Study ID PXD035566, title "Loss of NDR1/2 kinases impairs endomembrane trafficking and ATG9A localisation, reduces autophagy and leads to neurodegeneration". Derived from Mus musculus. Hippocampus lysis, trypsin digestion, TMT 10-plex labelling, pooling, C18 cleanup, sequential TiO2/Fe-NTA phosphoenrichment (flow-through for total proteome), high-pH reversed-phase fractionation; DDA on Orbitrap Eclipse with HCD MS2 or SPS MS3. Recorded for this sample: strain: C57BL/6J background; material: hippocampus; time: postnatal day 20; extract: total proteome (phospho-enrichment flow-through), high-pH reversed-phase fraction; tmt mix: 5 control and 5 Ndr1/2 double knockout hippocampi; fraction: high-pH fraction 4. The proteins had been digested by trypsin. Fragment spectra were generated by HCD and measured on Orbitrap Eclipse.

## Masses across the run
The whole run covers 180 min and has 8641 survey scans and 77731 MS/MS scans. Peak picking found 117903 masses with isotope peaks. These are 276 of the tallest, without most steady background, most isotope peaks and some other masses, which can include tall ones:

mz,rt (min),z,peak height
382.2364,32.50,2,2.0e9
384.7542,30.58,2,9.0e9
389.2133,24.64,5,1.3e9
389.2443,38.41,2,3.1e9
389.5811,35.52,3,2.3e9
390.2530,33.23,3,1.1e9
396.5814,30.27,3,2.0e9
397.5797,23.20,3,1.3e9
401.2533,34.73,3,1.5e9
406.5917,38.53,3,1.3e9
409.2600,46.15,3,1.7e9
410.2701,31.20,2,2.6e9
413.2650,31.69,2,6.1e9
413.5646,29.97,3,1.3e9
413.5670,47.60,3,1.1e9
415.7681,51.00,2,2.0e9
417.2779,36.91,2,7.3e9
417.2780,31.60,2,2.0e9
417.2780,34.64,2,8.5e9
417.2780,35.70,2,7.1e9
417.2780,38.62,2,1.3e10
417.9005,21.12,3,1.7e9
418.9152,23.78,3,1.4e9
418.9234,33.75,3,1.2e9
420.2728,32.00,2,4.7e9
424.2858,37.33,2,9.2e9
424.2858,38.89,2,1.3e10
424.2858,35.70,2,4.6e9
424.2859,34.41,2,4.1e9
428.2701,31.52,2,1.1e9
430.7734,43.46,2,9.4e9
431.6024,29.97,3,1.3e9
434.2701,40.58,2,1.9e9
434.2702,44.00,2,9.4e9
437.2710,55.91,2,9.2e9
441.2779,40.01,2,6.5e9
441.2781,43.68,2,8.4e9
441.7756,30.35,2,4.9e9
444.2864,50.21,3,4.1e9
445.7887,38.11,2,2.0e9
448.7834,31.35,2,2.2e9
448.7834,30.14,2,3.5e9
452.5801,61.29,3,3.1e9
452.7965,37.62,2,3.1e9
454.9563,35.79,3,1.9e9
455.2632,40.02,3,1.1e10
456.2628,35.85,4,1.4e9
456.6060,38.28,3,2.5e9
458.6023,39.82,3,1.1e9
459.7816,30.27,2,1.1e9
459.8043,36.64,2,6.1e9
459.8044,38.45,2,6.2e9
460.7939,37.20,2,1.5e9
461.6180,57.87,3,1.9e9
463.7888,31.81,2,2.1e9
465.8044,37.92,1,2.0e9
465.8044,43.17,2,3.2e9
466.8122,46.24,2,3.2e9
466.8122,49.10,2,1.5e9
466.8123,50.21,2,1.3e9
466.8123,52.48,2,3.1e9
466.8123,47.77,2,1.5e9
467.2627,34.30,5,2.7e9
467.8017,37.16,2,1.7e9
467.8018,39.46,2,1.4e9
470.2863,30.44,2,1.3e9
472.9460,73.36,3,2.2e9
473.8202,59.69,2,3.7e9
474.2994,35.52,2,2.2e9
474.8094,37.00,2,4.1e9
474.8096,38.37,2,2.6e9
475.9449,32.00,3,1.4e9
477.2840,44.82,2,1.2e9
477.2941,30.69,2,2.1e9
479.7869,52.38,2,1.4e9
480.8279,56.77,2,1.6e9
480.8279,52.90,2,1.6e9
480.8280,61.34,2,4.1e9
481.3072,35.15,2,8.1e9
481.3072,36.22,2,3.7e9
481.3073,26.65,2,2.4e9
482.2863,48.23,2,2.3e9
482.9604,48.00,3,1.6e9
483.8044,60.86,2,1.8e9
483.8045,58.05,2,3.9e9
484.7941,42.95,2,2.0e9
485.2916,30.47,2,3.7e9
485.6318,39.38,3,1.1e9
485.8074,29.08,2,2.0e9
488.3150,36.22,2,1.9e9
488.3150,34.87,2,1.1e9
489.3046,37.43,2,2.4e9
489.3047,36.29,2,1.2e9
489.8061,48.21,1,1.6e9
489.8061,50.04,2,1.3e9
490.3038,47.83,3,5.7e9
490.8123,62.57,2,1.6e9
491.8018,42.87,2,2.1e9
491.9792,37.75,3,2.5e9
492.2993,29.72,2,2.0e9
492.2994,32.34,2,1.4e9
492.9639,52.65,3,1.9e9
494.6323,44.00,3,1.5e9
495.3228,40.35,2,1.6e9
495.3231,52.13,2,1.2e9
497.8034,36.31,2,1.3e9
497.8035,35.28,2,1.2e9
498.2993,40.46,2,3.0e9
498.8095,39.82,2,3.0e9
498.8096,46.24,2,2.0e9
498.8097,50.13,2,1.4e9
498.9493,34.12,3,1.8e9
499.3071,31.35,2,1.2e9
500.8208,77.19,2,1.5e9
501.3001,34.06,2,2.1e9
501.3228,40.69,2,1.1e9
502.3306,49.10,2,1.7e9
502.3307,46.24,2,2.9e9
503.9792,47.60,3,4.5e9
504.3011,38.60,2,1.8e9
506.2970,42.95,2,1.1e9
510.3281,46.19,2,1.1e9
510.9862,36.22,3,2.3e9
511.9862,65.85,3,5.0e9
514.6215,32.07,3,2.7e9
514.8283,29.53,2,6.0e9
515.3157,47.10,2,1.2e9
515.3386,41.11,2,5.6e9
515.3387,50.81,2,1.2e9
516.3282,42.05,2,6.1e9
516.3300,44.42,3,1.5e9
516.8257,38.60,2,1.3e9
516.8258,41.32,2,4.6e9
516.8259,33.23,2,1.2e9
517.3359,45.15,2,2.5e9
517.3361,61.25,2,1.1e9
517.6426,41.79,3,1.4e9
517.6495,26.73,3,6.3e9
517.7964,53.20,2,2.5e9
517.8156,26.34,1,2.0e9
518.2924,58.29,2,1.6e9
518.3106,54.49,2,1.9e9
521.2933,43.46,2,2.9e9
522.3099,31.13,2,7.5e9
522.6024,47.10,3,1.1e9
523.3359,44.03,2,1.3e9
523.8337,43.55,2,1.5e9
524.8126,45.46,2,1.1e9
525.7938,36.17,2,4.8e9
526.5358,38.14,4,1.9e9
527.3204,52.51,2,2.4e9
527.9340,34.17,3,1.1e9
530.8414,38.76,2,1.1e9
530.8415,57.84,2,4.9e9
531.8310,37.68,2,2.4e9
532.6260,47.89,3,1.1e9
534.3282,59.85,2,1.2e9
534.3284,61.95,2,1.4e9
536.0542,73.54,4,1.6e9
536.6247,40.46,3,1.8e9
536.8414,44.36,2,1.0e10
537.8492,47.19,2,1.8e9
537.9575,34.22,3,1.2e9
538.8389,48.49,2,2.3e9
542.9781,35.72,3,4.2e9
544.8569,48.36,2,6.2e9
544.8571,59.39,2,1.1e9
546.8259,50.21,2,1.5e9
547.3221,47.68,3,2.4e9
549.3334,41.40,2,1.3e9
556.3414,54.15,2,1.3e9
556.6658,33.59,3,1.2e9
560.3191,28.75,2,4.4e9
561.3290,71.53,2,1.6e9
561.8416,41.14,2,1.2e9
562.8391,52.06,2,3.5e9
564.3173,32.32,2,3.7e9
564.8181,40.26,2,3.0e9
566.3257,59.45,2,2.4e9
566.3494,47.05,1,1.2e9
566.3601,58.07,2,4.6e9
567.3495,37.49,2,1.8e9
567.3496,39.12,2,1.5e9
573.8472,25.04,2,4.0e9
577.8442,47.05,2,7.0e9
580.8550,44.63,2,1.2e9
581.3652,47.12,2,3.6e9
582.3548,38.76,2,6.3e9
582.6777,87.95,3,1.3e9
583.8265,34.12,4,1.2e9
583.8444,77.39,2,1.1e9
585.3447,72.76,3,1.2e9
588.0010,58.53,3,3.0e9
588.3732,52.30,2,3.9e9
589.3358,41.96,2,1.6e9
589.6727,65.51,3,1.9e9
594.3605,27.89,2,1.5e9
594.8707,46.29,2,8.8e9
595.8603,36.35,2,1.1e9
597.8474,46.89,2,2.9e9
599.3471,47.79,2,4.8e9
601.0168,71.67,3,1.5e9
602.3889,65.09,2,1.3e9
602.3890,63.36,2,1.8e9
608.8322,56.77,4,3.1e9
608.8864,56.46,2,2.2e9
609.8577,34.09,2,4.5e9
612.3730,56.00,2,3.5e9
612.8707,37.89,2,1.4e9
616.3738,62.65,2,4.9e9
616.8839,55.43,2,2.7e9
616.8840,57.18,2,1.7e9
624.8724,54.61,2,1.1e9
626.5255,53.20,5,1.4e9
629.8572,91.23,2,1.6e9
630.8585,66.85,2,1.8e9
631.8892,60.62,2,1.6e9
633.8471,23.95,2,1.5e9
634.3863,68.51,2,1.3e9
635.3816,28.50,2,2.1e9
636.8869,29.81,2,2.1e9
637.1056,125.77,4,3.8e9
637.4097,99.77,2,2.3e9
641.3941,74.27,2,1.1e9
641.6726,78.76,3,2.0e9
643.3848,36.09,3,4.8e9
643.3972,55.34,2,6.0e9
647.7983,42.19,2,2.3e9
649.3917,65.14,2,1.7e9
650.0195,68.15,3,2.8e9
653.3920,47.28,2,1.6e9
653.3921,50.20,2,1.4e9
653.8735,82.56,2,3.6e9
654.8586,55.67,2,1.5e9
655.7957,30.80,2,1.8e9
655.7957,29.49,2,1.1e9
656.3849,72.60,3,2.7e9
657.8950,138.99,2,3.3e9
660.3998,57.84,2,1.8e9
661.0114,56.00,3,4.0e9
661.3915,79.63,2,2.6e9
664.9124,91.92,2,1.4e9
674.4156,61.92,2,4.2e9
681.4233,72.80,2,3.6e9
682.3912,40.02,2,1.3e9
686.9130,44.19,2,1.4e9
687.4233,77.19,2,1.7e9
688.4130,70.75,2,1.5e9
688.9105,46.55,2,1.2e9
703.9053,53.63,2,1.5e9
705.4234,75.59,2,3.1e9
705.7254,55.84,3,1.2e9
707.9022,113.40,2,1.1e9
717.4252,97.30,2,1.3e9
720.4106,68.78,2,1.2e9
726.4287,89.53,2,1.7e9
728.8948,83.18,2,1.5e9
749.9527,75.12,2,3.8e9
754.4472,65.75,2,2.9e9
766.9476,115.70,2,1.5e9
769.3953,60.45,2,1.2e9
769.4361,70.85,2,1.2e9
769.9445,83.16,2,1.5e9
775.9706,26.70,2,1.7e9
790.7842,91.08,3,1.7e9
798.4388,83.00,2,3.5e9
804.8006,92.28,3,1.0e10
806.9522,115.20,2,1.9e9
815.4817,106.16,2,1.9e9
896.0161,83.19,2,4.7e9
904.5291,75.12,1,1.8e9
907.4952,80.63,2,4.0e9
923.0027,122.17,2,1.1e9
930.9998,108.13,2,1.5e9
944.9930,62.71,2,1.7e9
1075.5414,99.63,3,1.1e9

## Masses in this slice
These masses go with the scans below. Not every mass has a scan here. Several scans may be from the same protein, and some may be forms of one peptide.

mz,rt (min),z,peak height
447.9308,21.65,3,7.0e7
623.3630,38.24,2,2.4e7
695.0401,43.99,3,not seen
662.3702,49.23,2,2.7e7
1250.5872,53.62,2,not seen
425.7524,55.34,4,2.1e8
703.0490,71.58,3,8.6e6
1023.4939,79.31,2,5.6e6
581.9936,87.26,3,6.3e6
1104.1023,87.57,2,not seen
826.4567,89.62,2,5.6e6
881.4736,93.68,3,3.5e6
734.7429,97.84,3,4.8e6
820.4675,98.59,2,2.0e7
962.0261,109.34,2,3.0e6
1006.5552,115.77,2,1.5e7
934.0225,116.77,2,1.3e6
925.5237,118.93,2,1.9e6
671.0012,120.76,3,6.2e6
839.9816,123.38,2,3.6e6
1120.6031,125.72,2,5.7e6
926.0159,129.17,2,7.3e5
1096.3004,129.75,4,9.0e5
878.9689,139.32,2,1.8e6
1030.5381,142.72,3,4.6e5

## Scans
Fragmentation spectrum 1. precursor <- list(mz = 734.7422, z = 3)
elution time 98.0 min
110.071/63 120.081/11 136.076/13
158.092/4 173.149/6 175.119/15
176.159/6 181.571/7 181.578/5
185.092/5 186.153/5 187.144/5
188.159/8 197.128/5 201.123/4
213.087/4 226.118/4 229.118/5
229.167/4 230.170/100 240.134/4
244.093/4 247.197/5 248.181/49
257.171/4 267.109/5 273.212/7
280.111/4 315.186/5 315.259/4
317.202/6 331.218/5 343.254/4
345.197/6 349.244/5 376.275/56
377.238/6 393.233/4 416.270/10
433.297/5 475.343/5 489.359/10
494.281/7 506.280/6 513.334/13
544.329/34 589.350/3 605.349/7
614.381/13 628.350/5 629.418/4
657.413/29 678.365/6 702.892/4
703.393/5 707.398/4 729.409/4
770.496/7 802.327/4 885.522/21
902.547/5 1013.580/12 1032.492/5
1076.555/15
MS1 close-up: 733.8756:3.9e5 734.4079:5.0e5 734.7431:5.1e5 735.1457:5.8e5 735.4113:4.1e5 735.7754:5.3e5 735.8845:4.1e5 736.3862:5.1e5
Peptide matches:
1) (tmt)-SVQLLDQIPSYDTHK(tmt)	near certain
Assignments:
m/z 230.170: whole tag
m/z 110.071: imm. H
m/z 376.275: y1
m/z 544.329: b3
m/z 657.413: b4
m/z 885.522: b6
m/z 1076.555: y7
m/z 136.076: imm. Y
m/z 614.381: y3
m/z 513.334: y2
m/z 1013.580: b7
m/z 416.270: b2
m/z 770.496: b5
m/z 317.202: b1
m/z 229.118: internal LD
m/z 185.092: internal PS
m/z 257.171: y2++
m/z 729.409: y4
m/z 629.418: a4
m/z 244.093: internal DQ
m/z 201.123: internal LD-CO

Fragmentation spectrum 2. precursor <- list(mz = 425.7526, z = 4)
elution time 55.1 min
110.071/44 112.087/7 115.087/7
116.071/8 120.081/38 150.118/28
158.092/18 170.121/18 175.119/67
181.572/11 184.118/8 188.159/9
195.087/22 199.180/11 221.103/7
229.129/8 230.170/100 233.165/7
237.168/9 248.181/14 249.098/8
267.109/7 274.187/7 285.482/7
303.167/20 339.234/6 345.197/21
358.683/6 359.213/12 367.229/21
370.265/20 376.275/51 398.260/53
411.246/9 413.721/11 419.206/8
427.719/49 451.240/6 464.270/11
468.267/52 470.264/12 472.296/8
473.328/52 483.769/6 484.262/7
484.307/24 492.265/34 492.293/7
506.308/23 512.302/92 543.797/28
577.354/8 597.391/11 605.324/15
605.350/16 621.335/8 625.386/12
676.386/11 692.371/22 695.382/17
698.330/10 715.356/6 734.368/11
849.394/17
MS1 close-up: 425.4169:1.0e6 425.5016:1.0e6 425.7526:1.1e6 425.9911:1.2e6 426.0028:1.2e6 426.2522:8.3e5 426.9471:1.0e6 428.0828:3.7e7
Peptide matches:
1) (tmt)-HSEDRLFLPK(tmt)	near certain
Assignments:
m/z 230.170: whole tag
m/z 473.328: y2
m/z 376.275: y1
m/z 427.719: b5++
m/z 110.071: imm. H
m/z 120.081: imm. F
m/z 367.229: b1
m/z 698.330: b4
m/z 237.168: y2++
m/z 184.118: b1++
m/z 419.206: b5-NH3++
m/z 285.482: b5+++
m/z 484.262: b6++
m/z 112.087: imm. R-NH3
m/z 339.234: a1

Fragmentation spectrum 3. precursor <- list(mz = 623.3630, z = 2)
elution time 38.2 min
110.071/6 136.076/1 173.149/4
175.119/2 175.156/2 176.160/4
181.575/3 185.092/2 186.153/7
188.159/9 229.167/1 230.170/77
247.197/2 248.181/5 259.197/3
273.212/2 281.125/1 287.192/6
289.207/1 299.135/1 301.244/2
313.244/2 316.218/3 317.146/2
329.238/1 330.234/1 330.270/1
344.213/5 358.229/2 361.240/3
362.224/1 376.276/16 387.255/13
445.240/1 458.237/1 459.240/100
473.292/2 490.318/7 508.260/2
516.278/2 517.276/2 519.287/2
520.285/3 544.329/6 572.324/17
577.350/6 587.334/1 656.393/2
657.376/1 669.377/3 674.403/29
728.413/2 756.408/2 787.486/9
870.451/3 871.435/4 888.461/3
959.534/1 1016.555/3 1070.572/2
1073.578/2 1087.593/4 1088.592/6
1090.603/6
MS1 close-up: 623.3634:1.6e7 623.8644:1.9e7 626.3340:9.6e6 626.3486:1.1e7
Peptide matches:
1) (tmt)-GGDLPSNK(tmt)	near certain
Assignments:
m/z 459.240: b3
m/z 230.170: whole tag
m/z 674.403: y4
m/z 572.324: b4
m/z 376.276: y1
m/z 787.486: y5
m/z 490.318: y2
m/z 544.329: a4
m/z 577.350: y3
m/z 287.192: b1
m/z 344.213: b2
m/z 259.197: a1
m/z 669.377: b5
m/z 316.218: a2
m/z 870.451: b7
m/z 728.413: a6
m/z 756.408: b6
m/z 473.292: y2-NH3
m/z 185.092: internal PS
m/z 656.393: y4-H2O
m/z 657.376: y4-NH3
m/z 281.125: internal PSN-H2O
m/z 299.135: internal PSN
m/z 959.534: y7

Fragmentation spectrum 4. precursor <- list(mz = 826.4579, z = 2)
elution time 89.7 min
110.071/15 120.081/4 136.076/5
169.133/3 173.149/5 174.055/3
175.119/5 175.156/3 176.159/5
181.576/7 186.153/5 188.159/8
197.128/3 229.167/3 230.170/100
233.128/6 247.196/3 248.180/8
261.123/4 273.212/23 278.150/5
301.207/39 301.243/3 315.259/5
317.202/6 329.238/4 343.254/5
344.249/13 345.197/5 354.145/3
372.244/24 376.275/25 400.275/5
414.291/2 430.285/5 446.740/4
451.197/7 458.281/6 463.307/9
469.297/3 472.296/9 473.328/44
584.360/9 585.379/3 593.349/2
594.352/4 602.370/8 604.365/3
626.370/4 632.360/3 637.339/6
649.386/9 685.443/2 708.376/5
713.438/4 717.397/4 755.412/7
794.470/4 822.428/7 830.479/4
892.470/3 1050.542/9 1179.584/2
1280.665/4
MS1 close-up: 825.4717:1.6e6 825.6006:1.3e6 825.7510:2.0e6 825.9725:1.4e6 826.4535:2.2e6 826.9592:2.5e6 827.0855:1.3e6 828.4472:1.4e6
Peptide matches:
1) (tmt)-AAPYW(kyn)LDEPK(tmt)	very likely
Assignments:
m/z 230.170: whole tag
m/z 473.328: y2
m/z 301.207: b1
m/z 376.275: y1
m/z 372.244: b2
m/z 273.212: a1
m/z 344.249: a2
m/z 584.360: y3-H2O
m/z 1050.542: b7
m/z 602.370: y3
m/z 822.428: b5
m/z 451.197: internal PYW(kyn)
m/z 233.128: internal PY-CO
m/z 136.076: imm. Y
m/z 717.397: y4
m/z 261.123: internal PY
m/z 1280.665: y8
m/z 830.479: y5
m/z 632.360: b4
m/z 604.365: a4
m/z 469.297: b3
m/z 354.145: internal YW(kyn)
m/z 1179.584: b8

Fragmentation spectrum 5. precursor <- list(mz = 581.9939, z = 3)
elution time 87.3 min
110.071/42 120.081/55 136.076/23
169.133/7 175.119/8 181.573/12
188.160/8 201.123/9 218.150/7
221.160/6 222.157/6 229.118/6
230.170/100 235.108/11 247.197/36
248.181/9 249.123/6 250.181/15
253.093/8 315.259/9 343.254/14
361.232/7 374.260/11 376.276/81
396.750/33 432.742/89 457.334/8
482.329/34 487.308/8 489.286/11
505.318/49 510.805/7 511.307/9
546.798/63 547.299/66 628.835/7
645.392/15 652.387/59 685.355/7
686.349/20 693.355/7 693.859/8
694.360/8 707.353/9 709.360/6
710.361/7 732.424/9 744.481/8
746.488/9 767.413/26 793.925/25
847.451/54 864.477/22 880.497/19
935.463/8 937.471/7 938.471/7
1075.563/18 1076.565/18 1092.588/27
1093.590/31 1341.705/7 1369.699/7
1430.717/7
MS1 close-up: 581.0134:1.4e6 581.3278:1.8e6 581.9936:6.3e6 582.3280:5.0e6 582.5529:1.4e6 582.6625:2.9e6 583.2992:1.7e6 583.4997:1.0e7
Peptide matches:
1) (tmt)-LRYSDLDFEK(tmt)	near certain
Assignments:
m/z 230.170: whole tag
m/z 432.742: b5++
m/z 376.276: y1
m/z 547.299: b7++ 13C
m/z 546.798: b7++
m/z 652.387: y3
m/z 120.081: imm. F
m/z 847.451: b5-NH3
m/z 505.318: y2
m/z 482.329: b2-NH3
m/z 1093.590: b7 13C
m/z 1092.588: b7
m/z 767.413: y4
m/z 136.076: imm. Y
m/z 864.477: b5
m/z 880.497: y5
m/z 1076.565: b7-NH3 13C
m/z 1075.563: b7-NH3
m/z 250.181: b2++
m/z 645.392: b3-NH3
m/z 343.254: b1
m/z 489.286: b6++
m/z 732.424: b4-NH3
m/z 315.259: a1
m/z 201.123: internal DL-CO
m/z 487.308: y2-H2O
m/z 229.118: internal DL

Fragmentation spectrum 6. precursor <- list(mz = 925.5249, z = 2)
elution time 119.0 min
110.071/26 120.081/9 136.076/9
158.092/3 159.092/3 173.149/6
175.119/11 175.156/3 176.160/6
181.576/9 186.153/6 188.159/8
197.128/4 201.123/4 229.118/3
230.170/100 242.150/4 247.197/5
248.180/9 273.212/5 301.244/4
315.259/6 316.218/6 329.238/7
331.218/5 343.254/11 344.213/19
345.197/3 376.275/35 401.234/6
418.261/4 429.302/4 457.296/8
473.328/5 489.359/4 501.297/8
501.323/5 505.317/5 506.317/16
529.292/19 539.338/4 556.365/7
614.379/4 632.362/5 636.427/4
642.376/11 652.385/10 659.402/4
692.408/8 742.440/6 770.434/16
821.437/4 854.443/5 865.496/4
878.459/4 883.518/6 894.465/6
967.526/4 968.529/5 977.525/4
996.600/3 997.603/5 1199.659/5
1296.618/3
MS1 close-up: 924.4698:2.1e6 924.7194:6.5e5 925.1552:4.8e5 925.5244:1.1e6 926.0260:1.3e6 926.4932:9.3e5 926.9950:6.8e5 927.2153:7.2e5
Peptide matches:
1) (tmt)-NGQLQILSDFEK(tmt)	near certain
Assignments:
m/z 230.170: whole tag
m/z 376.275: y1
m/z 529.292: b3
m/z 344.213: b1
m/z 770.434: b5
m/z 642.376: b4
m/z 652.385: y3
m/z 120.081: imm. F
m/z 501.297: a3
m/z 401.234: b2
m/z 316.218: a1
m/z 742.440: a5
m/z 883.518: b6
m/z 505.317: y2
m/z 854.443: y5
m/z 614.379: a4
m/z 967.526: y6
m/z 996.600: b7

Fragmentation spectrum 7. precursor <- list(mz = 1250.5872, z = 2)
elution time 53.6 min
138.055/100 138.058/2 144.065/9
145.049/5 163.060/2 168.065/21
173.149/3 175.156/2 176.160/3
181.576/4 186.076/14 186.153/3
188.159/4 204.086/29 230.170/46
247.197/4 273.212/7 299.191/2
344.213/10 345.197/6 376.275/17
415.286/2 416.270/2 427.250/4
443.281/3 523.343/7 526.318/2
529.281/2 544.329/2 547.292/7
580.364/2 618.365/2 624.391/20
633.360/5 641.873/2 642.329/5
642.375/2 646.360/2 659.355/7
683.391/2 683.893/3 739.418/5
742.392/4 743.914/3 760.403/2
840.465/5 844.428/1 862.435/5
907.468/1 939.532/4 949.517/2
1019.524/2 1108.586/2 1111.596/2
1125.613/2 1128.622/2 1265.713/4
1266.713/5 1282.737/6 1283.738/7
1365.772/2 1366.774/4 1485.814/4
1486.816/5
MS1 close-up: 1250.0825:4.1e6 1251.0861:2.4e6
Peptide matches:
1) (tmt)-N(HexNAc2Hex5)VTDTFK(tmt) via the M+1 peak	very likely
Assignments:
m/z 138.055: HexNAc fragment
m/z 230.170: whole tag
m/z 204.086: HexNAc
m/z 168.065: HexNAc-2H2O
m/z 624.391: y3
m/z 376.275: y1
m/z 186.076: HexNAc-H2O
m/z 344.213: b1
m/z 144.065: HexNAc fragment
m/z 523.343: y2
m/z 659.355: b4
m/z 1283.738: Y0 13C
m/z 1282.737: Y0
m/z 840.465: y5
m/z 642.329: b4-NH3
m/z 1486.816: Y1 13C
m/z 739.418: y4
m/z 742.392: b5-H2O
m/z 939.532: y6
m/z 1485.814: Y1
m/z 443.281: b2
m/z 760.403: b5
m/z 415.286: a2
m/z 544.329: b3
m/z 642.375: Y0++ 13C
m/z 526.318: b3-H2O
m/z 641.873: Y0++
m/z 907.468: b6

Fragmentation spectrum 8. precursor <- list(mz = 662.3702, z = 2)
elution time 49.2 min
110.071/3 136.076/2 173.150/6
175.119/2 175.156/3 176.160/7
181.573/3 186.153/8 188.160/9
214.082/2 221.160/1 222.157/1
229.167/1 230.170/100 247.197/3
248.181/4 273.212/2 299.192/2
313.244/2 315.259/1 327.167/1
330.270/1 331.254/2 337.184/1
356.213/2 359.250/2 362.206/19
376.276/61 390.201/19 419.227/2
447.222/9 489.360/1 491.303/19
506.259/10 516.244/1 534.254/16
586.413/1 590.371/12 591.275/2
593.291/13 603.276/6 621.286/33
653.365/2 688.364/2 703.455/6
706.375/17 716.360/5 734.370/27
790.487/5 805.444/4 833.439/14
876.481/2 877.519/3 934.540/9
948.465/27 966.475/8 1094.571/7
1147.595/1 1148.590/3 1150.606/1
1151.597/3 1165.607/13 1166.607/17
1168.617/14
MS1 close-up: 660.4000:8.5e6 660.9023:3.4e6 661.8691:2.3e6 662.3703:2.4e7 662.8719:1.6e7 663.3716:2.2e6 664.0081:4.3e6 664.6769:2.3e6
Peptide matches:
1) (tmt)-C(cam)GSSLVDK(tmt)	near certain
Assignments:
m/z 230.170: whole tag
m/z 376.276: y1
m/z 621.286: b4
m/z 948.465: b7
m/z 734.370: b5
m/z 362.206: a1
m/z 390.201: b1
m/z 491.303: y2
m/z 706.375: a5
m/z 534.254: b3
m/z 833.439: b6
m/z 593.291: a4
m/z 590.371: y3
m/z 506.259: a3
m/z 934.540: y7
m/z 447.222: b2
m/z 603.276: b4-H2O
m/z 703.455: y4
m/z 716.360: b5-H2O
m/z 790.487: y5
m/z 805.444: a6
m/z 877.519: y6
m/z 419.227: a2
m/z 359.250: y1-NH3
m/z 653.365: parent-H2O++
m/z 516.244: b3-H2O

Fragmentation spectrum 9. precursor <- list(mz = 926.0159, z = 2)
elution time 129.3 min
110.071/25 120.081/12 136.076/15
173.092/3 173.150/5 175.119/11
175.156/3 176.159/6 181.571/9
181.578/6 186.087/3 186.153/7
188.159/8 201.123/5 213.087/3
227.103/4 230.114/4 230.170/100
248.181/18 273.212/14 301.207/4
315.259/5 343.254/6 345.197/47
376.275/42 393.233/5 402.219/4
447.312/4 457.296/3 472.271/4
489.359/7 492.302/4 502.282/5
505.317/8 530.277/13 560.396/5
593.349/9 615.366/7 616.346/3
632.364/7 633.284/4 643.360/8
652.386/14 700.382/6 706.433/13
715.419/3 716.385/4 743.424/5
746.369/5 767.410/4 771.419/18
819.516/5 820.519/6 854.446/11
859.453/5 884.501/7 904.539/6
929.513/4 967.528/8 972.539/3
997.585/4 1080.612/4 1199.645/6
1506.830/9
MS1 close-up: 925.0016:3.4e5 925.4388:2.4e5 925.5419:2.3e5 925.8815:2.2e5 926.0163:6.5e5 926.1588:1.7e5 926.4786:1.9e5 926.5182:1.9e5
Relative to scan 6, this peptide measures about 0.98 Da heavier. The peaks in common include that scan's y1, y2, y3, y5 and y6. Shifted by that mass: scan 6's b1 to 345.197, b2 to 402.219, b3 to 530.277, b4 to 643.360, b5 to 771.419.
Peptide matches:
1) (tmt)-N(deam)GQLQILSDFEK(tmt)	near certain
Assignments:
m/z 230.170: whole tag
m/z 345.197: b1
m/z 376.275: y1
m/z 771.419: b5
m/z 652.386: y3
m/z 530.277: b3
m/z 120.081: imm. F
m/z 854.446: y5
m/z 1506.830: y11
m/z 643.360: b4
m/z 505.317: y2
m/z 967.528: y6
m/z 615.366: a4
m/z 884.501: b6
m/z 1199.645: b9
m/z 743.424: a5
m/z 502.282: a3
m/z 767.410: y4
m/z 402.219: b2
m/z 1080.612: y7
m/z 997.585: b7

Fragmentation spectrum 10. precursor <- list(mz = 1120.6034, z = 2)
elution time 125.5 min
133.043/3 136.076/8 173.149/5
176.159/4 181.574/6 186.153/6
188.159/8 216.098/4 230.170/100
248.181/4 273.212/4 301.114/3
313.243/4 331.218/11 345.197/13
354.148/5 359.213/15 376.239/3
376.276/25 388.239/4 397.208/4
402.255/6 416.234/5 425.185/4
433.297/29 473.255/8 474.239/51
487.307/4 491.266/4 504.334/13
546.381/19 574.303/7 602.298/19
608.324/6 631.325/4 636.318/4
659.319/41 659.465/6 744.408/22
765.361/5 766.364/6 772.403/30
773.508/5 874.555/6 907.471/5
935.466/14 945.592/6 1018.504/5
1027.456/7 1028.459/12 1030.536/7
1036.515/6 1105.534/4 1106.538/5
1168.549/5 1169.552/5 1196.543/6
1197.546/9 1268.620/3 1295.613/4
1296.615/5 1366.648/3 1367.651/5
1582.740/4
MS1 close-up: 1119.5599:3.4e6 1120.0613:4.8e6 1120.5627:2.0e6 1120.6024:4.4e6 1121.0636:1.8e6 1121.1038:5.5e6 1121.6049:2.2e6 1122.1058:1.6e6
Peptide matches:
1) (tmt)-EDQGIYTC(cam)VATNILGK(tmt)	near certain
Assignments:
m/z 230.170: whole tag
m/z 474.239: b2
m/z 659.319: b4
m/z 772.403: b5
m/z 433.297: y2
m/z 376.276: y1
m/z 744.408: a5
m/z 546.381: y3
m/z 602.298: b3
m/z 359.213: b1
m/z 935.466: b6
m/z 331.218: a1
m/z 1197.546: b8 13C
m/z 136.076: imm. Y
m/z 574.303: a3
m/z 1196.543: b8
m/z 659.465: y4
m/z 1036.515: b7
m/z 945.592: y7
m/z 874.555: y6
m/z 1018.504: b7-H2O
m/z 773.508: y5
m/z 907.471: a6
m/z 1169.552: a8 13C
m/z 1296.615: b9 13C
m/z 1168.549: a8
m/z 1367.651: b10 13C
m/z 631.325: a4
m/z 1295.613: b9
m/z 216.098: internal TN
m/z 133.043: imm. C(cam)
m/z 301.114: internal DQG
m/z 1366.648: b10
Likely co-fragmented peptide: (tmt)-DAGYEFDIC(cam)FTSVQK(tmt) [z=2] - b2 416.234, b3 473.255, y2 504.334, b4 636.318, b5 765.361, b7 1027.456

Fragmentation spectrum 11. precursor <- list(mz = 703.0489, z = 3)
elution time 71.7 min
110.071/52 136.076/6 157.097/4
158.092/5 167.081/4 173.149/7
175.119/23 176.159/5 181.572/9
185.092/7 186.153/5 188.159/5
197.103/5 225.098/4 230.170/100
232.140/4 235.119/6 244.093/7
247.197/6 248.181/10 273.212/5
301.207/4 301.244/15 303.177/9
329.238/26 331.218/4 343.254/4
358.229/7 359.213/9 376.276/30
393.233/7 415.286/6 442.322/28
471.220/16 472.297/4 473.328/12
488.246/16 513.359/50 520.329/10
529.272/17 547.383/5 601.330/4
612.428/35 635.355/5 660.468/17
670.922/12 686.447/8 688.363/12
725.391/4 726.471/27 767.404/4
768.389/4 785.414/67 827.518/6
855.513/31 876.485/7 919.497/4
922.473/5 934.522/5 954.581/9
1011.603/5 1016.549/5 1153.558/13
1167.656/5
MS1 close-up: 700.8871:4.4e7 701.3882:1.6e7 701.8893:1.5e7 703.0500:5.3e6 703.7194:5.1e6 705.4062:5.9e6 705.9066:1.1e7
Peptide matches:
1) (tmt)-VIAVNEVGSSHPSLPSER	near certain
Assignments:
m/z 230.170: whole tag
m/z 785.414: y7
m/z 110.071: imm. H
m/z 513.359: b3
m/z 612.428: b4
m/z 855.513: b6
m/z 442.322: b2
m/z 726.471: b5
m/z 329.238: b1
m/z 175.119: y1
m/z 488.246: y4
m/z 471.220: y4-NH3
m/z 301.244: a1
m/z 1153.558: y11
m/z 688.363: y6
m/z 954.581: b7
m/z 185.092: internal PS
m/z 244.093: internal NE
m/z 827.518: a6
m/z 235.119: internal HP
m/z 197.103: internal SH-CO
m/z 1011.603: b8
m/z 158.092: y1-NH3
m/z 922.473: y8
m/z 1167.656: b10-H2O
m/z 767.404: y7-H2O
m/z 167.081: internal PS-H2O
m/z 768.389: y7-NH3
m/z 225.098: internal SH
m/z 157.097: internal VG
m/z 601.330: y5

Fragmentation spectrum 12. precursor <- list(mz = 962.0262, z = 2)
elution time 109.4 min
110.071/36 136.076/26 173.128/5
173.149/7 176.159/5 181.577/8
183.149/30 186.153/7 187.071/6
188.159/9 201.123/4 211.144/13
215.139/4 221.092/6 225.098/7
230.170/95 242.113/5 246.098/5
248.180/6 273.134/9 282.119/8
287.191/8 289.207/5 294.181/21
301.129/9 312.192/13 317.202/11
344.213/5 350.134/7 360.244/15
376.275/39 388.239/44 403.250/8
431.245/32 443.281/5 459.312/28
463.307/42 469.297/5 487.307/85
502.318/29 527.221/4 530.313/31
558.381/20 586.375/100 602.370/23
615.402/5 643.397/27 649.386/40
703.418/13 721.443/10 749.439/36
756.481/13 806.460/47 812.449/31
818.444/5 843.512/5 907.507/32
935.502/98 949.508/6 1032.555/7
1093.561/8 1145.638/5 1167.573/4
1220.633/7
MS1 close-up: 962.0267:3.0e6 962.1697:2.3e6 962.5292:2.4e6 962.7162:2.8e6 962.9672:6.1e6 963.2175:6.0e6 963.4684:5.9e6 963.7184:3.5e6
Peptide matches:
1) (tmt)-SNVLLSFDDTPEK(tmt)	near certain
Assignments:
m/z 230.170: whole tag
m/z 487.307: y2-H2O
m/z 376.275: y1
m/z 431.245: b2
m/z 530.313: b3
m/z 502.318: a3
m/z 643.397: b4
m/z 602.370: y3
m/z 703.418: y4
m/z 756.481: b5
m/z 317.202: b1
m/z 403.250: a2
m/z 1220.633: b9
m/z 350.134: internal SFD
m/z 843.512: b6
m/z 818.444: y5
m/z 615.402: a4
m/z 289.207: a1
m/z 1167.573: y8

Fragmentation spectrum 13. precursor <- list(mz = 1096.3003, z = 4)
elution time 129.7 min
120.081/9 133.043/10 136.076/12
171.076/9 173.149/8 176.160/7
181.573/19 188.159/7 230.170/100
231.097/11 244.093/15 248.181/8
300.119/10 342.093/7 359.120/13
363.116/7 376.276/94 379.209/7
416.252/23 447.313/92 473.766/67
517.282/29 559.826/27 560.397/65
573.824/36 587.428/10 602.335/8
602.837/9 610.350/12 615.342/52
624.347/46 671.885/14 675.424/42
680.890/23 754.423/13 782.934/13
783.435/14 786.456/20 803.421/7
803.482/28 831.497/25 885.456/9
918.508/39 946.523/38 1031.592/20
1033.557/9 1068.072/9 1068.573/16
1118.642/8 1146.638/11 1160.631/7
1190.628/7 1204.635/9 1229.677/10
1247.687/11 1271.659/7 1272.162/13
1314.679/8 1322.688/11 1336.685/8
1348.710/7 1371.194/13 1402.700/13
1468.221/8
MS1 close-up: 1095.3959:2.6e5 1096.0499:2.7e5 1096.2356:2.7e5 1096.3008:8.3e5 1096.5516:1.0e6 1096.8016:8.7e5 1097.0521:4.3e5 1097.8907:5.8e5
Peptide matches:
1) (tmt)-K(tmt)EDDSLTIFGVAERDQGSYTC(cam)MASTELDQDLAK(tmt) via the M+1 peak	near certain
Assignments:
m/z 230.170: whole tag
m/z 376.276: y1
m/z 447.313: y2
m/z 473.766: b4++
m/z 560.397: y3
m/z 615.342: b7-H2O++
m/z 624.347: b7++
m/z 675.424: y4
m/z 918.508: y6
m/z 946.523: b4
m/z 573.824: b6++
m/z 517.282: b5++
m/z 803.482: y5
m/z 831.497: b3
m/z 416.252: b3++
m/z 680.890: b8++
m/z 1031.592: y7
m/z 786.456: y5-NH3
m/z 1068.573: b15++ 13C
m/z 244.093: internal DQ
m/z 783.435: b10++ 13C
m/z 671.885: b8-H2O++
m/z 359.120: internal DQD
m/z 782.934: b10++
m/z 754.423: b9++
m/z 136.076: imm. Y
m/z 1247.687: b7
m/z 1146.638: b6
m/z 231.097: internal TE
m/z 587.428: b1
m/z 1229.677: b7-H2O
m/z 133.043: imm. C(cam)
m/z 1033.557: b5
m/z 1068.072: b15++
m/z 120.081: imm. F
m/z 1118.642: a6
m/z 1160.631: y8
m/z 363.116: internal C(cam)MA
m/z 1348.710: y10

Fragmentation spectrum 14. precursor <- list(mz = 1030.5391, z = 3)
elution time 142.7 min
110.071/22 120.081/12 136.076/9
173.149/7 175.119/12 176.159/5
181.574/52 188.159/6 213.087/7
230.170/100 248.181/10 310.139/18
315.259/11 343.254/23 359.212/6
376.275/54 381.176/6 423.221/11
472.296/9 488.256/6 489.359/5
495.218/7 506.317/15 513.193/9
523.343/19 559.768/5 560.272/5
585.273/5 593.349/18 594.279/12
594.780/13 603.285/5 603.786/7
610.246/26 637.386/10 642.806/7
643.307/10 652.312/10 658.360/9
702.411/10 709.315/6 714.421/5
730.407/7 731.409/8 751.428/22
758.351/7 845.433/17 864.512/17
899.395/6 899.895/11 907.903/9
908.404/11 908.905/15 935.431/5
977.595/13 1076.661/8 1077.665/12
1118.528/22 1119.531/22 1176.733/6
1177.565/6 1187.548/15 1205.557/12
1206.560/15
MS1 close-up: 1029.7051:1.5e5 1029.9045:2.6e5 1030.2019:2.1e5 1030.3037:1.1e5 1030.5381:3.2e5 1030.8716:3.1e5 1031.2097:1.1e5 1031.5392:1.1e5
Peptide matches: no confident match
Part of the spectrum fits: (tmt)-IYSHDGTDSPPDANDVVVILNNFK(tmt) [z=3] - y1 376.275, b2 506.317, y2 523.343, b3 593.349, y3 637.386, b4 730.407, y4 751.428, b5 845.433, y5 864.512, y6 977.595, y7 1076.661, b8 1118.528, b9 1205.557

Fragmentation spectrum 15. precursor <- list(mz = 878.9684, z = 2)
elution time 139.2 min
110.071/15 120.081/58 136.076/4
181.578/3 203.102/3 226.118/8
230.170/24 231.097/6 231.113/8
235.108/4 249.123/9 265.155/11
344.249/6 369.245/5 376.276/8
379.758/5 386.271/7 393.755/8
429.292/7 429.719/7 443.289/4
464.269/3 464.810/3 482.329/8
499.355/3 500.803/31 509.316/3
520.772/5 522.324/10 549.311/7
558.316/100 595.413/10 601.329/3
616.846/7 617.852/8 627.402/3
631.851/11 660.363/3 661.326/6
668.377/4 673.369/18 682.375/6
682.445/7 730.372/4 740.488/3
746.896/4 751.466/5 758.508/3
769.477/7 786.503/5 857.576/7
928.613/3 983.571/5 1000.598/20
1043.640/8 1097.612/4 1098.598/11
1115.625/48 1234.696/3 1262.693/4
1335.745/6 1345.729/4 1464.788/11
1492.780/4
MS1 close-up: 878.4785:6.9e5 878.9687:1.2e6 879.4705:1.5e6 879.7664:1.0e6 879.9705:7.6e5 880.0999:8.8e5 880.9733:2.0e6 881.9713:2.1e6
Peptide matches:
1) (tmt)-RLISSVDDFTEFV	near certain
Assignments:
m/z 558.316: b8++
m/z 120.081: imm. F
m/z 1115.625: b8
m/z 500.803: b7++
m/z 230.170: whole tag
m/z 1000.598: b7
m/z 673.369: b10-H2O++
m/z 265.155: y2
m/z 1464.788: a11
m/z 631.851: b9++
m/z 1098.598: b8-NH3
m/z 595.413: b3-NH3
m/z 249.123: internal FT
m/z 482.329: b2-NH3
m/z 231.113: internal FT-H2O
m/z 386.271: b1
m/z 769.477: b5-NH3
m/z 549.311: b8-H2O++
m/z 682.445: b4-NH3
m/z 231.097: internal TE
m/z 682.375: b10++
m/z 786.503: b5
m/z 983.571: b7-NH3
m/z 746.896: b11++
m/z 443.289: b6++
m/z 1345.729: b10-H2O
m/z 1262.693: b9
m/z 1097.612: b8-H2O
m/z 1492.780: b11
m/z 203.102: internal TE-CO
m/z 1234.696: a9
m/z 758.508: a5
m/z 499.355: b2

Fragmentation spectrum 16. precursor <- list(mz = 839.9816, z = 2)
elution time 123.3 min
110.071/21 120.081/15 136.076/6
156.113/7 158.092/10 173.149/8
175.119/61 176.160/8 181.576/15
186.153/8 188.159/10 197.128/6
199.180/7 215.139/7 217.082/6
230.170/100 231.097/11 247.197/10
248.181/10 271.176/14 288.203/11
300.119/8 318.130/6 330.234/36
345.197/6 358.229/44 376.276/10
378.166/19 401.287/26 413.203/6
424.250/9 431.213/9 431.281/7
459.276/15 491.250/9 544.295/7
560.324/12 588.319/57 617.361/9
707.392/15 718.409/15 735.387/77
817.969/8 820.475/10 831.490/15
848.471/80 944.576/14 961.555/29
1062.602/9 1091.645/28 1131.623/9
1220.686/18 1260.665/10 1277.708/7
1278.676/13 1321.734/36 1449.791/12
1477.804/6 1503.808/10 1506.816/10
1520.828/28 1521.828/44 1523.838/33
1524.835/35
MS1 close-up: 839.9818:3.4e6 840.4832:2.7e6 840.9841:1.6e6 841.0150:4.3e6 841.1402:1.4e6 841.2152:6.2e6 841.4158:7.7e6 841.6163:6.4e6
Peptide matches:
1) (tmt)-QTEFIITSEILR	near certain
Assignments:
m/z 230.170: whole tag
m/z 848.471: b5
m/z 735.387: b4
m/z 175.119: y1
m/z 588.319: b3
m/z 358.229: b1
m/z 330.234: a1
m/z 1321.734: y11
m/z 961.555: b6
m/z 1091.645: y9
m/z 401.287: y3
m/z 378.166: internal TEF
m/z 1220.686: y10
m/z 459.276: b2
m/z 120.081: imm. F
m/z 831.490: y7
m/z 707.392: a4
m/z 718.409: y6
m/z 944.576: y8
m/z 271.176: y2-NH3
m/z 1278.676: b9
m/z 560.324: a3
m/z 231.097: internal TE
m/z 288.203: y2
m/z 158.092: y1-NH3
m/z 1260.665: b9-H2O
m/z 820.475: a5
m/z 1131.623: b8-H2O
m/z 617.361: y5
m/z 431.213: internal ITSE
m/z 1062.602: b7
m/z 491.250: internal TEFI
m/z 300.119: internal TSE-H2O
m/z 215.139: internal IT
m/z 431.281: a2
m/z 318.130: internal TSE
m/z 217.082: internal SE
m/z 197.128: internal IT-H2O

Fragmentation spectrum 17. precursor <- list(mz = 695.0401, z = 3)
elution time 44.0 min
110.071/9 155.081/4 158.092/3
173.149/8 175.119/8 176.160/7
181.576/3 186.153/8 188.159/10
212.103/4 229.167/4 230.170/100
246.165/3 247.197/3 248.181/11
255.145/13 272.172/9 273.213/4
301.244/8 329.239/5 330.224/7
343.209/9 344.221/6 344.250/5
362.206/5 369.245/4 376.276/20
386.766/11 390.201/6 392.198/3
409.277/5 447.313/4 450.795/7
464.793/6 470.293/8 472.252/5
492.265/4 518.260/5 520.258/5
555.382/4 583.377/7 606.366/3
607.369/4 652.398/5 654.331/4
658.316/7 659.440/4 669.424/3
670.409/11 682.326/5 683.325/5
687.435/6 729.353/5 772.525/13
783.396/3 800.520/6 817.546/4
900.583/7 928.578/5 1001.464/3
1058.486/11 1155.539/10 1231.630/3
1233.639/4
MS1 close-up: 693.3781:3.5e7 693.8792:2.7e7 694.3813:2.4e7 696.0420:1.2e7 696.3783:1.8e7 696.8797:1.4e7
Peptide matches:
1) (tmt)-RTLSLQPGGGGTAGEEAPR	near certain
Assignments:
m/z 230.170: whole tag
m/z 255.145: y2-NH3
m/z 772.525: a5
m/z 670.409: b4-NH3
m/z 1058.486: y12
m/z 1155.539: y13
m/z 343.209: y3
m/z 272.172: y2
m/z 175.119: y1
m/z 470.293: b2-NH3
m/z 900.583: a6
m/z 583.377: b3-NH3
m/z 658.316: y6
m/z 344.221: b4++
m/z 800.520: b5
m/z 464.793: b6++
m/z 687.435: b4
m/z 472.252: y4
m/z 928.578: b6
m/z 729.353: y7
m/z 212.103: internal PGG
m/z 659.440: a4
m/z 669.424: b4-H2O
m/z 158.092: y1-NH3
m/z 1001.464: y11

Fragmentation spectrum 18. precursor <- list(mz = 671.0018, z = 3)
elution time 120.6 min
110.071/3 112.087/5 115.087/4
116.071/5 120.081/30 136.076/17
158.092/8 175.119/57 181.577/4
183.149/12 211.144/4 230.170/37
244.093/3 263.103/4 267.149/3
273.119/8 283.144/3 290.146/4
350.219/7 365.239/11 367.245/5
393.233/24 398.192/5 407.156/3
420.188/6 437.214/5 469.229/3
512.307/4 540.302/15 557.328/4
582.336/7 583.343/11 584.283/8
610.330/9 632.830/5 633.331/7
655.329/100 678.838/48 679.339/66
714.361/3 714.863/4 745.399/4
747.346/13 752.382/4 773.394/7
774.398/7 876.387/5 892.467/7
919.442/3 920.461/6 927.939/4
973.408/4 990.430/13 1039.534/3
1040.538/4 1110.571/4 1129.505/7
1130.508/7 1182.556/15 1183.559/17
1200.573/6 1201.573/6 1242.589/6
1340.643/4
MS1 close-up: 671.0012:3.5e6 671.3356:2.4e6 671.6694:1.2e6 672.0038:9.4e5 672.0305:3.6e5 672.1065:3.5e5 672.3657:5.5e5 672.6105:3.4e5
Peptide matches:
1) (tmt)-YFDPLRNEYFFDR	near certain
Assignments:
m/z 655.329: b3
m/z 679.339: y10++ 13C
m/z 175.119: y1
m/z 678.838: y10++
m/z 230.170: whole tag
m/z 120.081: imm. F
m/z 393.233: b1
m/z 136.076: imm. Y
m/z 540.302: b2
m/z 990.430: y7
m/z 747.346: y5
m/z 183.149: internal PL-CO
m/z 365.239: a1
m/z 610.330: internal PLRNE
m/z 273.119: y2-NH3
m/z 158.092: y1-NH3
m/z 584.283: y4
m/z 633.331: b8++ 13C
m/z 1130.508: y8-NH3 13C
m/z 773.394: internal PLRNEY
m/z 1129.505: y8-NH3
m/z 420.188: y3-NH3
m/z 1242.589: y9-NH3
m/z 876.387: y6
m/z 632.830: b8++
m/z 367.245: internal PLR
m/z 437.214: y3
m/z 112.087: imm. R-NH3
m/z 512.307: a2
m/z 973.408: y7-NH3
m/z 211.144: internal PL
m/z 714.863: b9++ 13C
m/z 290.146: y2
m/z 752.382: b4
m/z 263.103: internal FD
m/z 407.156: internal NEY
m/z 244.093: internal NE
m/z 714.361: b9++

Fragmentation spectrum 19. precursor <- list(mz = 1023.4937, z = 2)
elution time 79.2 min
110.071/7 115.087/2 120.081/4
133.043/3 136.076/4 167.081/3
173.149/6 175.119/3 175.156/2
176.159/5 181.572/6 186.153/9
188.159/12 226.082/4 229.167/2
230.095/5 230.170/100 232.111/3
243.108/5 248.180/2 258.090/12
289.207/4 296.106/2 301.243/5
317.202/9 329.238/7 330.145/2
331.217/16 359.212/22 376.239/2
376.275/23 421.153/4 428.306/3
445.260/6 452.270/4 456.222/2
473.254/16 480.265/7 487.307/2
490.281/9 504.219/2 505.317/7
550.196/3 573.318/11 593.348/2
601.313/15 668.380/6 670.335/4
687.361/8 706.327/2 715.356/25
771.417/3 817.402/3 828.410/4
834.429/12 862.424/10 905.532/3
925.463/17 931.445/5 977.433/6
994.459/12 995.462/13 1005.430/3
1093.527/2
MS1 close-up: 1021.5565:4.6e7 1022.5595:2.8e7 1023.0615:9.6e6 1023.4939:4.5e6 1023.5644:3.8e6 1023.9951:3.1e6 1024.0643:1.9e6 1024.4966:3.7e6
Peptide matches:
1) (tmt)-ENQNFC(cam)VPC(cam)YEK(tmt)	near certain
Assignments:
m/z 230.170: whole tag
m/z 715.356: b4
m/z 376.275: y1
m/z 359.212: b1
m/z 925.463: y5
m/z 473.254: b2
m/z 331.217: a1
m/z 601.313: b3
m/z 834.429: a5
m/z 573.318: a3
m/z 862.424: b5
m/z 687.361: a4
m/z 505.317: y2
m/z 445.260: a2
m/z 668.380: y3
m/z 421.153: internal PC(cam)Y
m/z 828.410: y4
m/z 120.081: imm. F
m/z 136.076: imm. Y
m/z 1005.430: b6-NH3
m/z 133.043: imm. C(cam)
m/z 550.196: internal PC(cam)YE
m/z 504.219: internal NQNF
m/z 487.307: y2-H2O

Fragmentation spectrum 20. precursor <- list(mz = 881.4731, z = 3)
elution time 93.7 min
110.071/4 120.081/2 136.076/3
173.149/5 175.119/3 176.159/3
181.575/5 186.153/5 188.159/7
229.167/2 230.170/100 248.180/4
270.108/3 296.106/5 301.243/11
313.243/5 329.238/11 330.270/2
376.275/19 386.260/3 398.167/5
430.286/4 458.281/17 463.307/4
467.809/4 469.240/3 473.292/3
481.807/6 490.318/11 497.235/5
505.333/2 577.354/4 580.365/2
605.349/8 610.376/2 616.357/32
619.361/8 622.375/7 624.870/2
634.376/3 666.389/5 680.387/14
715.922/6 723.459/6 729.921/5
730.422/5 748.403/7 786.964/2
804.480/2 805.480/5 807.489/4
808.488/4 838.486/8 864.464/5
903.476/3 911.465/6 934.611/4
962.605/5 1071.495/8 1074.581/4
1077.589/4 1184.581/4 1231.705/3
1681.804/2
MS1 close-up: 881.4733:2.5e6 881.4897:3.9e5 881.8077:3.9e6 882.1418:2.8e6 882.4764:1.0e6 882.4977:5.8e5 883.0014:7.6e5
Peptide matches:
1) (tmt)-VEFK(tmt)PGDQVIC(cam)YEENK(tmt)	near certain
Assignments:
m/z 230.170: whole tag
m/z 616.357: b7++
m/z 376.275: y1
m/z 458.281: b2
m/z 680.387: b8++
m/z 490.318: y2
m/z 329.238: b1
m/z 301.243: a1
m/z 1071.495: y6
m/z 619.361: y3
m/z 605.349: b3
m/z 748.403: y4
m/z 911.465: y5
m/z 481.807: b4++
m/z 497.235: internal PGDQV
m/z 730.422: b9++ 13C
m/z 729.921: b9++
m/z 398.167: internal PGDQ
m/z 962.605: b4
m/z 934.611: a4
m/z 430.286: a2
m/z 577.354: a3
m/z 1184.581: y7
m/z 136.076: imm. Y
m/z 1231.705: b7
m/z 270.108: internal PGD
m/z 634.376: internal EFK(tmt)
m/z 473.292: y2-NH3
m/z 120.081: imm. F
m/z 505.333: internal FK(tmt)

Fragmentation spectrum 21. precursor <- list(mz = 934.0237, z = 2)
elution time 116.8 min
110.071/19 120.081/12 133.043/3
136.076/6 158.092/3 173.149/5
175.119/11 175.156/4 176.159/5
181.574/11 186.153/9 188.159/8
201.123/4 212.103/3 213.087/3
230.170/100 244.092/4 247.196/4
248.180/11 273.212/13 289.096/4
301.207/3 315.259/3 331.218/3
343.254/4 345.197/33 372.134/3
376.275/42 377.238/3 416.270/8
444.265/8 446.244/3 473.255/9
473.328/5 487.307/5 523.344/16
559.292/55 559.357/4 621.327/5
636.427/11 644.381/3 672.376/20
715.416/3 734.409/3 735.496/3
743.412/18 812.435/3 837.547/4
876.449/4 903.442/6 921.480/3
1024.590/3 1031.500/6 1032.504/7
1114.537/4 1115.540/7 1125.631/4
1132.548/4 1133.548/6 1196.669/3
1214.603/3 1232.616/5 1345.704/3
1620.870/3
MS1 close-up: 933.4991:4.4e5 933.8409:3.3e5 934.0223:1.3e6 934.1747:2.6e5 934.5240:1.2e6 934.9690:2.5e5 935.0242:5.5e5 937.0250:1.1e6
Peptide matches:
1) (tmt)-DVDLAC(cam)QTVLFK(tmt)	near certain
Assignments:
m/z 230.170: whole tag
m/z 559.292: b3
m/z 376.275: y1
m/z 345.197: b1
m/z 672.376: b4
m/z 743.412: b5
m/z 523.344: y2
m/z 120.081: imm. F
m/z 636.427: y3
m/z 444.265: b2
m/z 416.270: a2
m/z 1032.504: b7 13C
m/z 903.442: b6
m/z 1031.500: b7
m/z 1132.548: b8
m/z 1114.537: b8-H2O
m/z 289.096: internal C(cam)Q
m/z 201.123: internal TV
m/z 133.043: imm. C(cam)
m/z 715.416: a5
m/z 735.496: y4
m/z 644.381: a4

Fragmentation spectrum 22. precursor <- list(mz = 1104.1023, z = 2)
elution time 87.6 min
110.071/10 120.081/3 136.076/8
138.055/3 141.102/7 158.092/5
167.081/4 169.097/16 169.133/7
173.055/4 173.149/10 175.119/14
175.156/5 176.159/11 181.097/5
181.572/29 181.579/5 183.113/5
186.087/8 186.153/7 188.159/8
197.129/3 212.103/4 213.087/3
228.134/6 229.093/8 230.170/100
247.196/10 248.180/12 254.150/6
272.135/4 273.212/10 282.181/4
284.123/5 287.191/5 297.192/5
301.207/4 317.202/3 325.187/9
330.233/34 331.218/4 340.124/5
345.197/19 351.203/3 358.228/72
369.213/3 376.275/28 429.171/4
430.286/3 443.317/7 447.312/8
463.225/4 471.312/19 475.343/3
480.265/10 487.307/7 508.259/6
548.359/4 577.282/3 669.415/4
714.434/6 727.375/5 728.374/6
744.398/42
Peptide matches:
1) (tmt)-QLPTPVGAVQQDPALSSNR	very likely
Assignments:
m/z 230.170: whole tag
m/z 358.228: b1
m/z 744.398: y7
m/z 330.233: a1
m/z 471.312: b2
m/z 175.119: y1
m/z 325.187: internal PVGA
m/z 443.317: a2
m/z 228.134: internal VGA
m/z 254.150: internal PVG
m/z 284.123: internal DPA
m/z 158.092: y1-NH3
m/z 727.375: y7-NH3
m/z 282.181: internal PAL
m/z 463.225: y4
m/z 272.135: y2-NH3
m/z 669.415: b4
m/z 369.213: internal PALS

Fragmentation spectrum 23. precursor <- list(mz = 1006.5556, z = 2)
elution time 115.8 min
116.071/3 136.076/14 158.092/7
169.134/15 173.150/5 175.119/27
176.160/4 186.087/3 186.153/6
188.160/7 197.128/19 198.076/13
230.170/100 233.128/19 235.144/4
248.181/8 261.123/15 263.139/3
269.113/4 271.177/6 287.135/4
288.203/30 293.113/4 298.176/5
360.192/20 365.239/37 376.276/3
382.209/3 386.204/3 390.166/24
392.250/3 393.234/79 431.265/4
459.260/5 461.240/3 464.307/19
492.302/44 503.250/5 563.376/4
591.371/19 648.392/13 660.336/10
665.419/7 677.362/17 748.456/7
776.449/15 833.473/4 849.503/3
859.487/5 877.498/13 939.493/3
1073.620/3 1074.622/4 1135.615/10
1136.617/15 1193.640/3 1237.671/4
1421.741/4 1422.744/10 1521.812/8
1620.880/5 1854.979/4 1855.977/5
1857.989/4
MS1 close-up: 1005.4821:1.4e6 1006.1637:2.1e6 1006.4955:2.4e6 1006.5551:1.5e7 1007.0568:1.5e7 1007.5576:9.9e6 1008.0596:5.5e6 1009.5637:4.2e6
Peptide matches:
1) (tmt)-YVVGQTPVYVPYEIR	near certain
Assignments:
m/z 230.170: whole tag
m/z 393.234: b1
m/z 492.302: b2
m/z 365.239: a1
m/z 288.203: y2
m/z 175.119: y1
m/z 390.166: internal PYE
m/z 360.192: internal PVY
m/z 233.128: internal PY-CO
m/z 464.307: a2
m/z 591.371: b3
m/z 197.128: internal PV
m/z 677.362: y5
m/z 261.123: internal PY
m/z 169.134: internal PV-CO
m/z 776.449: b5
m/z 136.076: imm. Y
m/z 877.498: b6
m/z 648.392: b4
m/z 660.336: y5-NH3
m/z 1135.615: y9
m/z 158.092: y1-NH3
m/z 748.456: a5
m/z 271.177: y2-NH3
m/z 503.250: internal PYEI
m/z 298.176: internal TPV
m/z 459.260: internal PVYV
m/z 859.487: b6-H2O
m/z 235.144: internal VY-CO
m/z 293.113: internal YE
m/z 563.376: a3
m/z 287.135: internal GQT
m/z 1421.741: y12
m/z 1074.622: b8 13C
m/z 1073.620: b8
m/z 186.087: internal GQ
m/z 461.240: internal TPVY
m/z 263.139: internal VY
m/z 939.493: y7
m/z 849.503: a6
m/z 386.204: internal VGQT

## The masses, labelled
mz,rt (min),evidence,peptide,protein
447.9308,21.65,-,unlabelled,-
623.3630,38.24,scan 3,(tmt)-GGDLPSNK(tmt),Nfasc
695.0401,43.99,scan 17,(tmt)-RTLSLQPGGGGTAGEEAPR,Adgrb2
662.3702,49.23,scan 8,(tmt)-C(cam)GSSLVDK(tmt),Fhl2
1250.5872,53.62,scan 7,(tmt)-N(HexNAc2Hex5)VTDTFK(tmt) via the M+1 peak,Adgrb2 (or a close relative)
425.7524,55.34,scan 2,(tmt)-HSEDRLFLPK(tmt),Adgrb2
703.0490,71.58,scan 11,(tmt)-VIAVNEVGSSHPSLPSER,Nfasc
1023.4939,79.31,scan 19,(tmt)-ENQNFC(cam)VPC(cam)YEK(tmt),Fhl2
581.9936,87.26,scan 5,(tmt)-LRYSDLDFEK(tmt),Adgrb2
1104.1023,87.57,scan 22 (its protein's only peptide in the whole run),(tmt)-QLPTPVGAVQQDPALSSNR,Csnk1g3 (rests on one peptide)
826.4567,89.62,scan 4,(tmt)-AAPYW(kyn)LDEPK(tmt),Nfasc
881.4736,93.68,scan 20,(tmt)-VEFK(tmt)PGDQVIC(cam)YEENK(tmt),Mtif2
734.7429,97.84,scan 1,(tmt)-SVQLLDQIPSYDTHK(tmt),Tsc2
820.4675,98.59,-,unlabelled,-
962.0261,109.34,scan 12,(tmt)-SNVLLSFDDTPEK(tmt),Tsc2
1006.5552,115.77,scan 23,(tmt)-YVVGQTPVYVPYEIR,Nfasc
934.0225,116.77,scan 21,(tmt)-DVDLAC(cam)QTVLFK(tmt),Adgrb2
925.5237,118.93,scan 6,(tmt)-NGQLQILSDFEK(tmt),Adgrb2
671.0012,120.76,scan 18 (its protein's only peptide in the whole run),(tmt)-YFDPLRNEYFFDR,Kcna1 (or a close relative) (rests on one peptide)
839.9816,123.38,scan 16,(tmt)-QTEFIITSEILR,Tsc2
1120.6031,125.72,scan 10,(tmt)-EDQGIYTC(cam)VATNILGK(tmt),Nfasc
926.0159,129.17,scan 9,(tmt)-N(deam)GQLQILSDFEK(tmt),Adgrb2
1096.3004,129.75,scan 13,(tmt)-K(tmt)EDDSLTIFGVAERDQGSYTC(cam)MASTELDQDLAK(tmt) via the M+1 peak,Nfasc
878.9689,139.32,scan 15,(tmt)-RLISSVDDFTEFV,Tsc2
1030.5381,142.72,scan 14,unlabelled,-

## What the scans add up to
- Scans 1, 12, 15 and 16: 4 peptides of Tuberin (Tsc2, Q61037). These scans cover residues 35-46, 918-930, 1531-1545 and 1802-1814 of its 1814 residues.
- Scans 2, 5, 6, 7, 9, 17 and 21: 6 peptides of Adhesion G protein-coupled receptor B2 (Adgrb2, Q8CGM1). These scans cover residues 636-642, 745-754, 1228-1251, 1351-1369 and 1458-1467 of its 1561 residues. 1 of the peptides could also come from a close relative.
- Scans 3, 4, 10, 11, 13 and 23: 6 peptides of Neurofascin (Nfasc, Q810U3). These scans cover residues 284-291, 335-344, 494-509, 572-604, 702-719 and 786-800 of its 1240 residues.
- Scans 8 and 19: 2 peptides of Four and a half LIM domains protein 2 (Fhl2, O70433). These scans cover residues 71-78 and 145-156 of its 279 residues.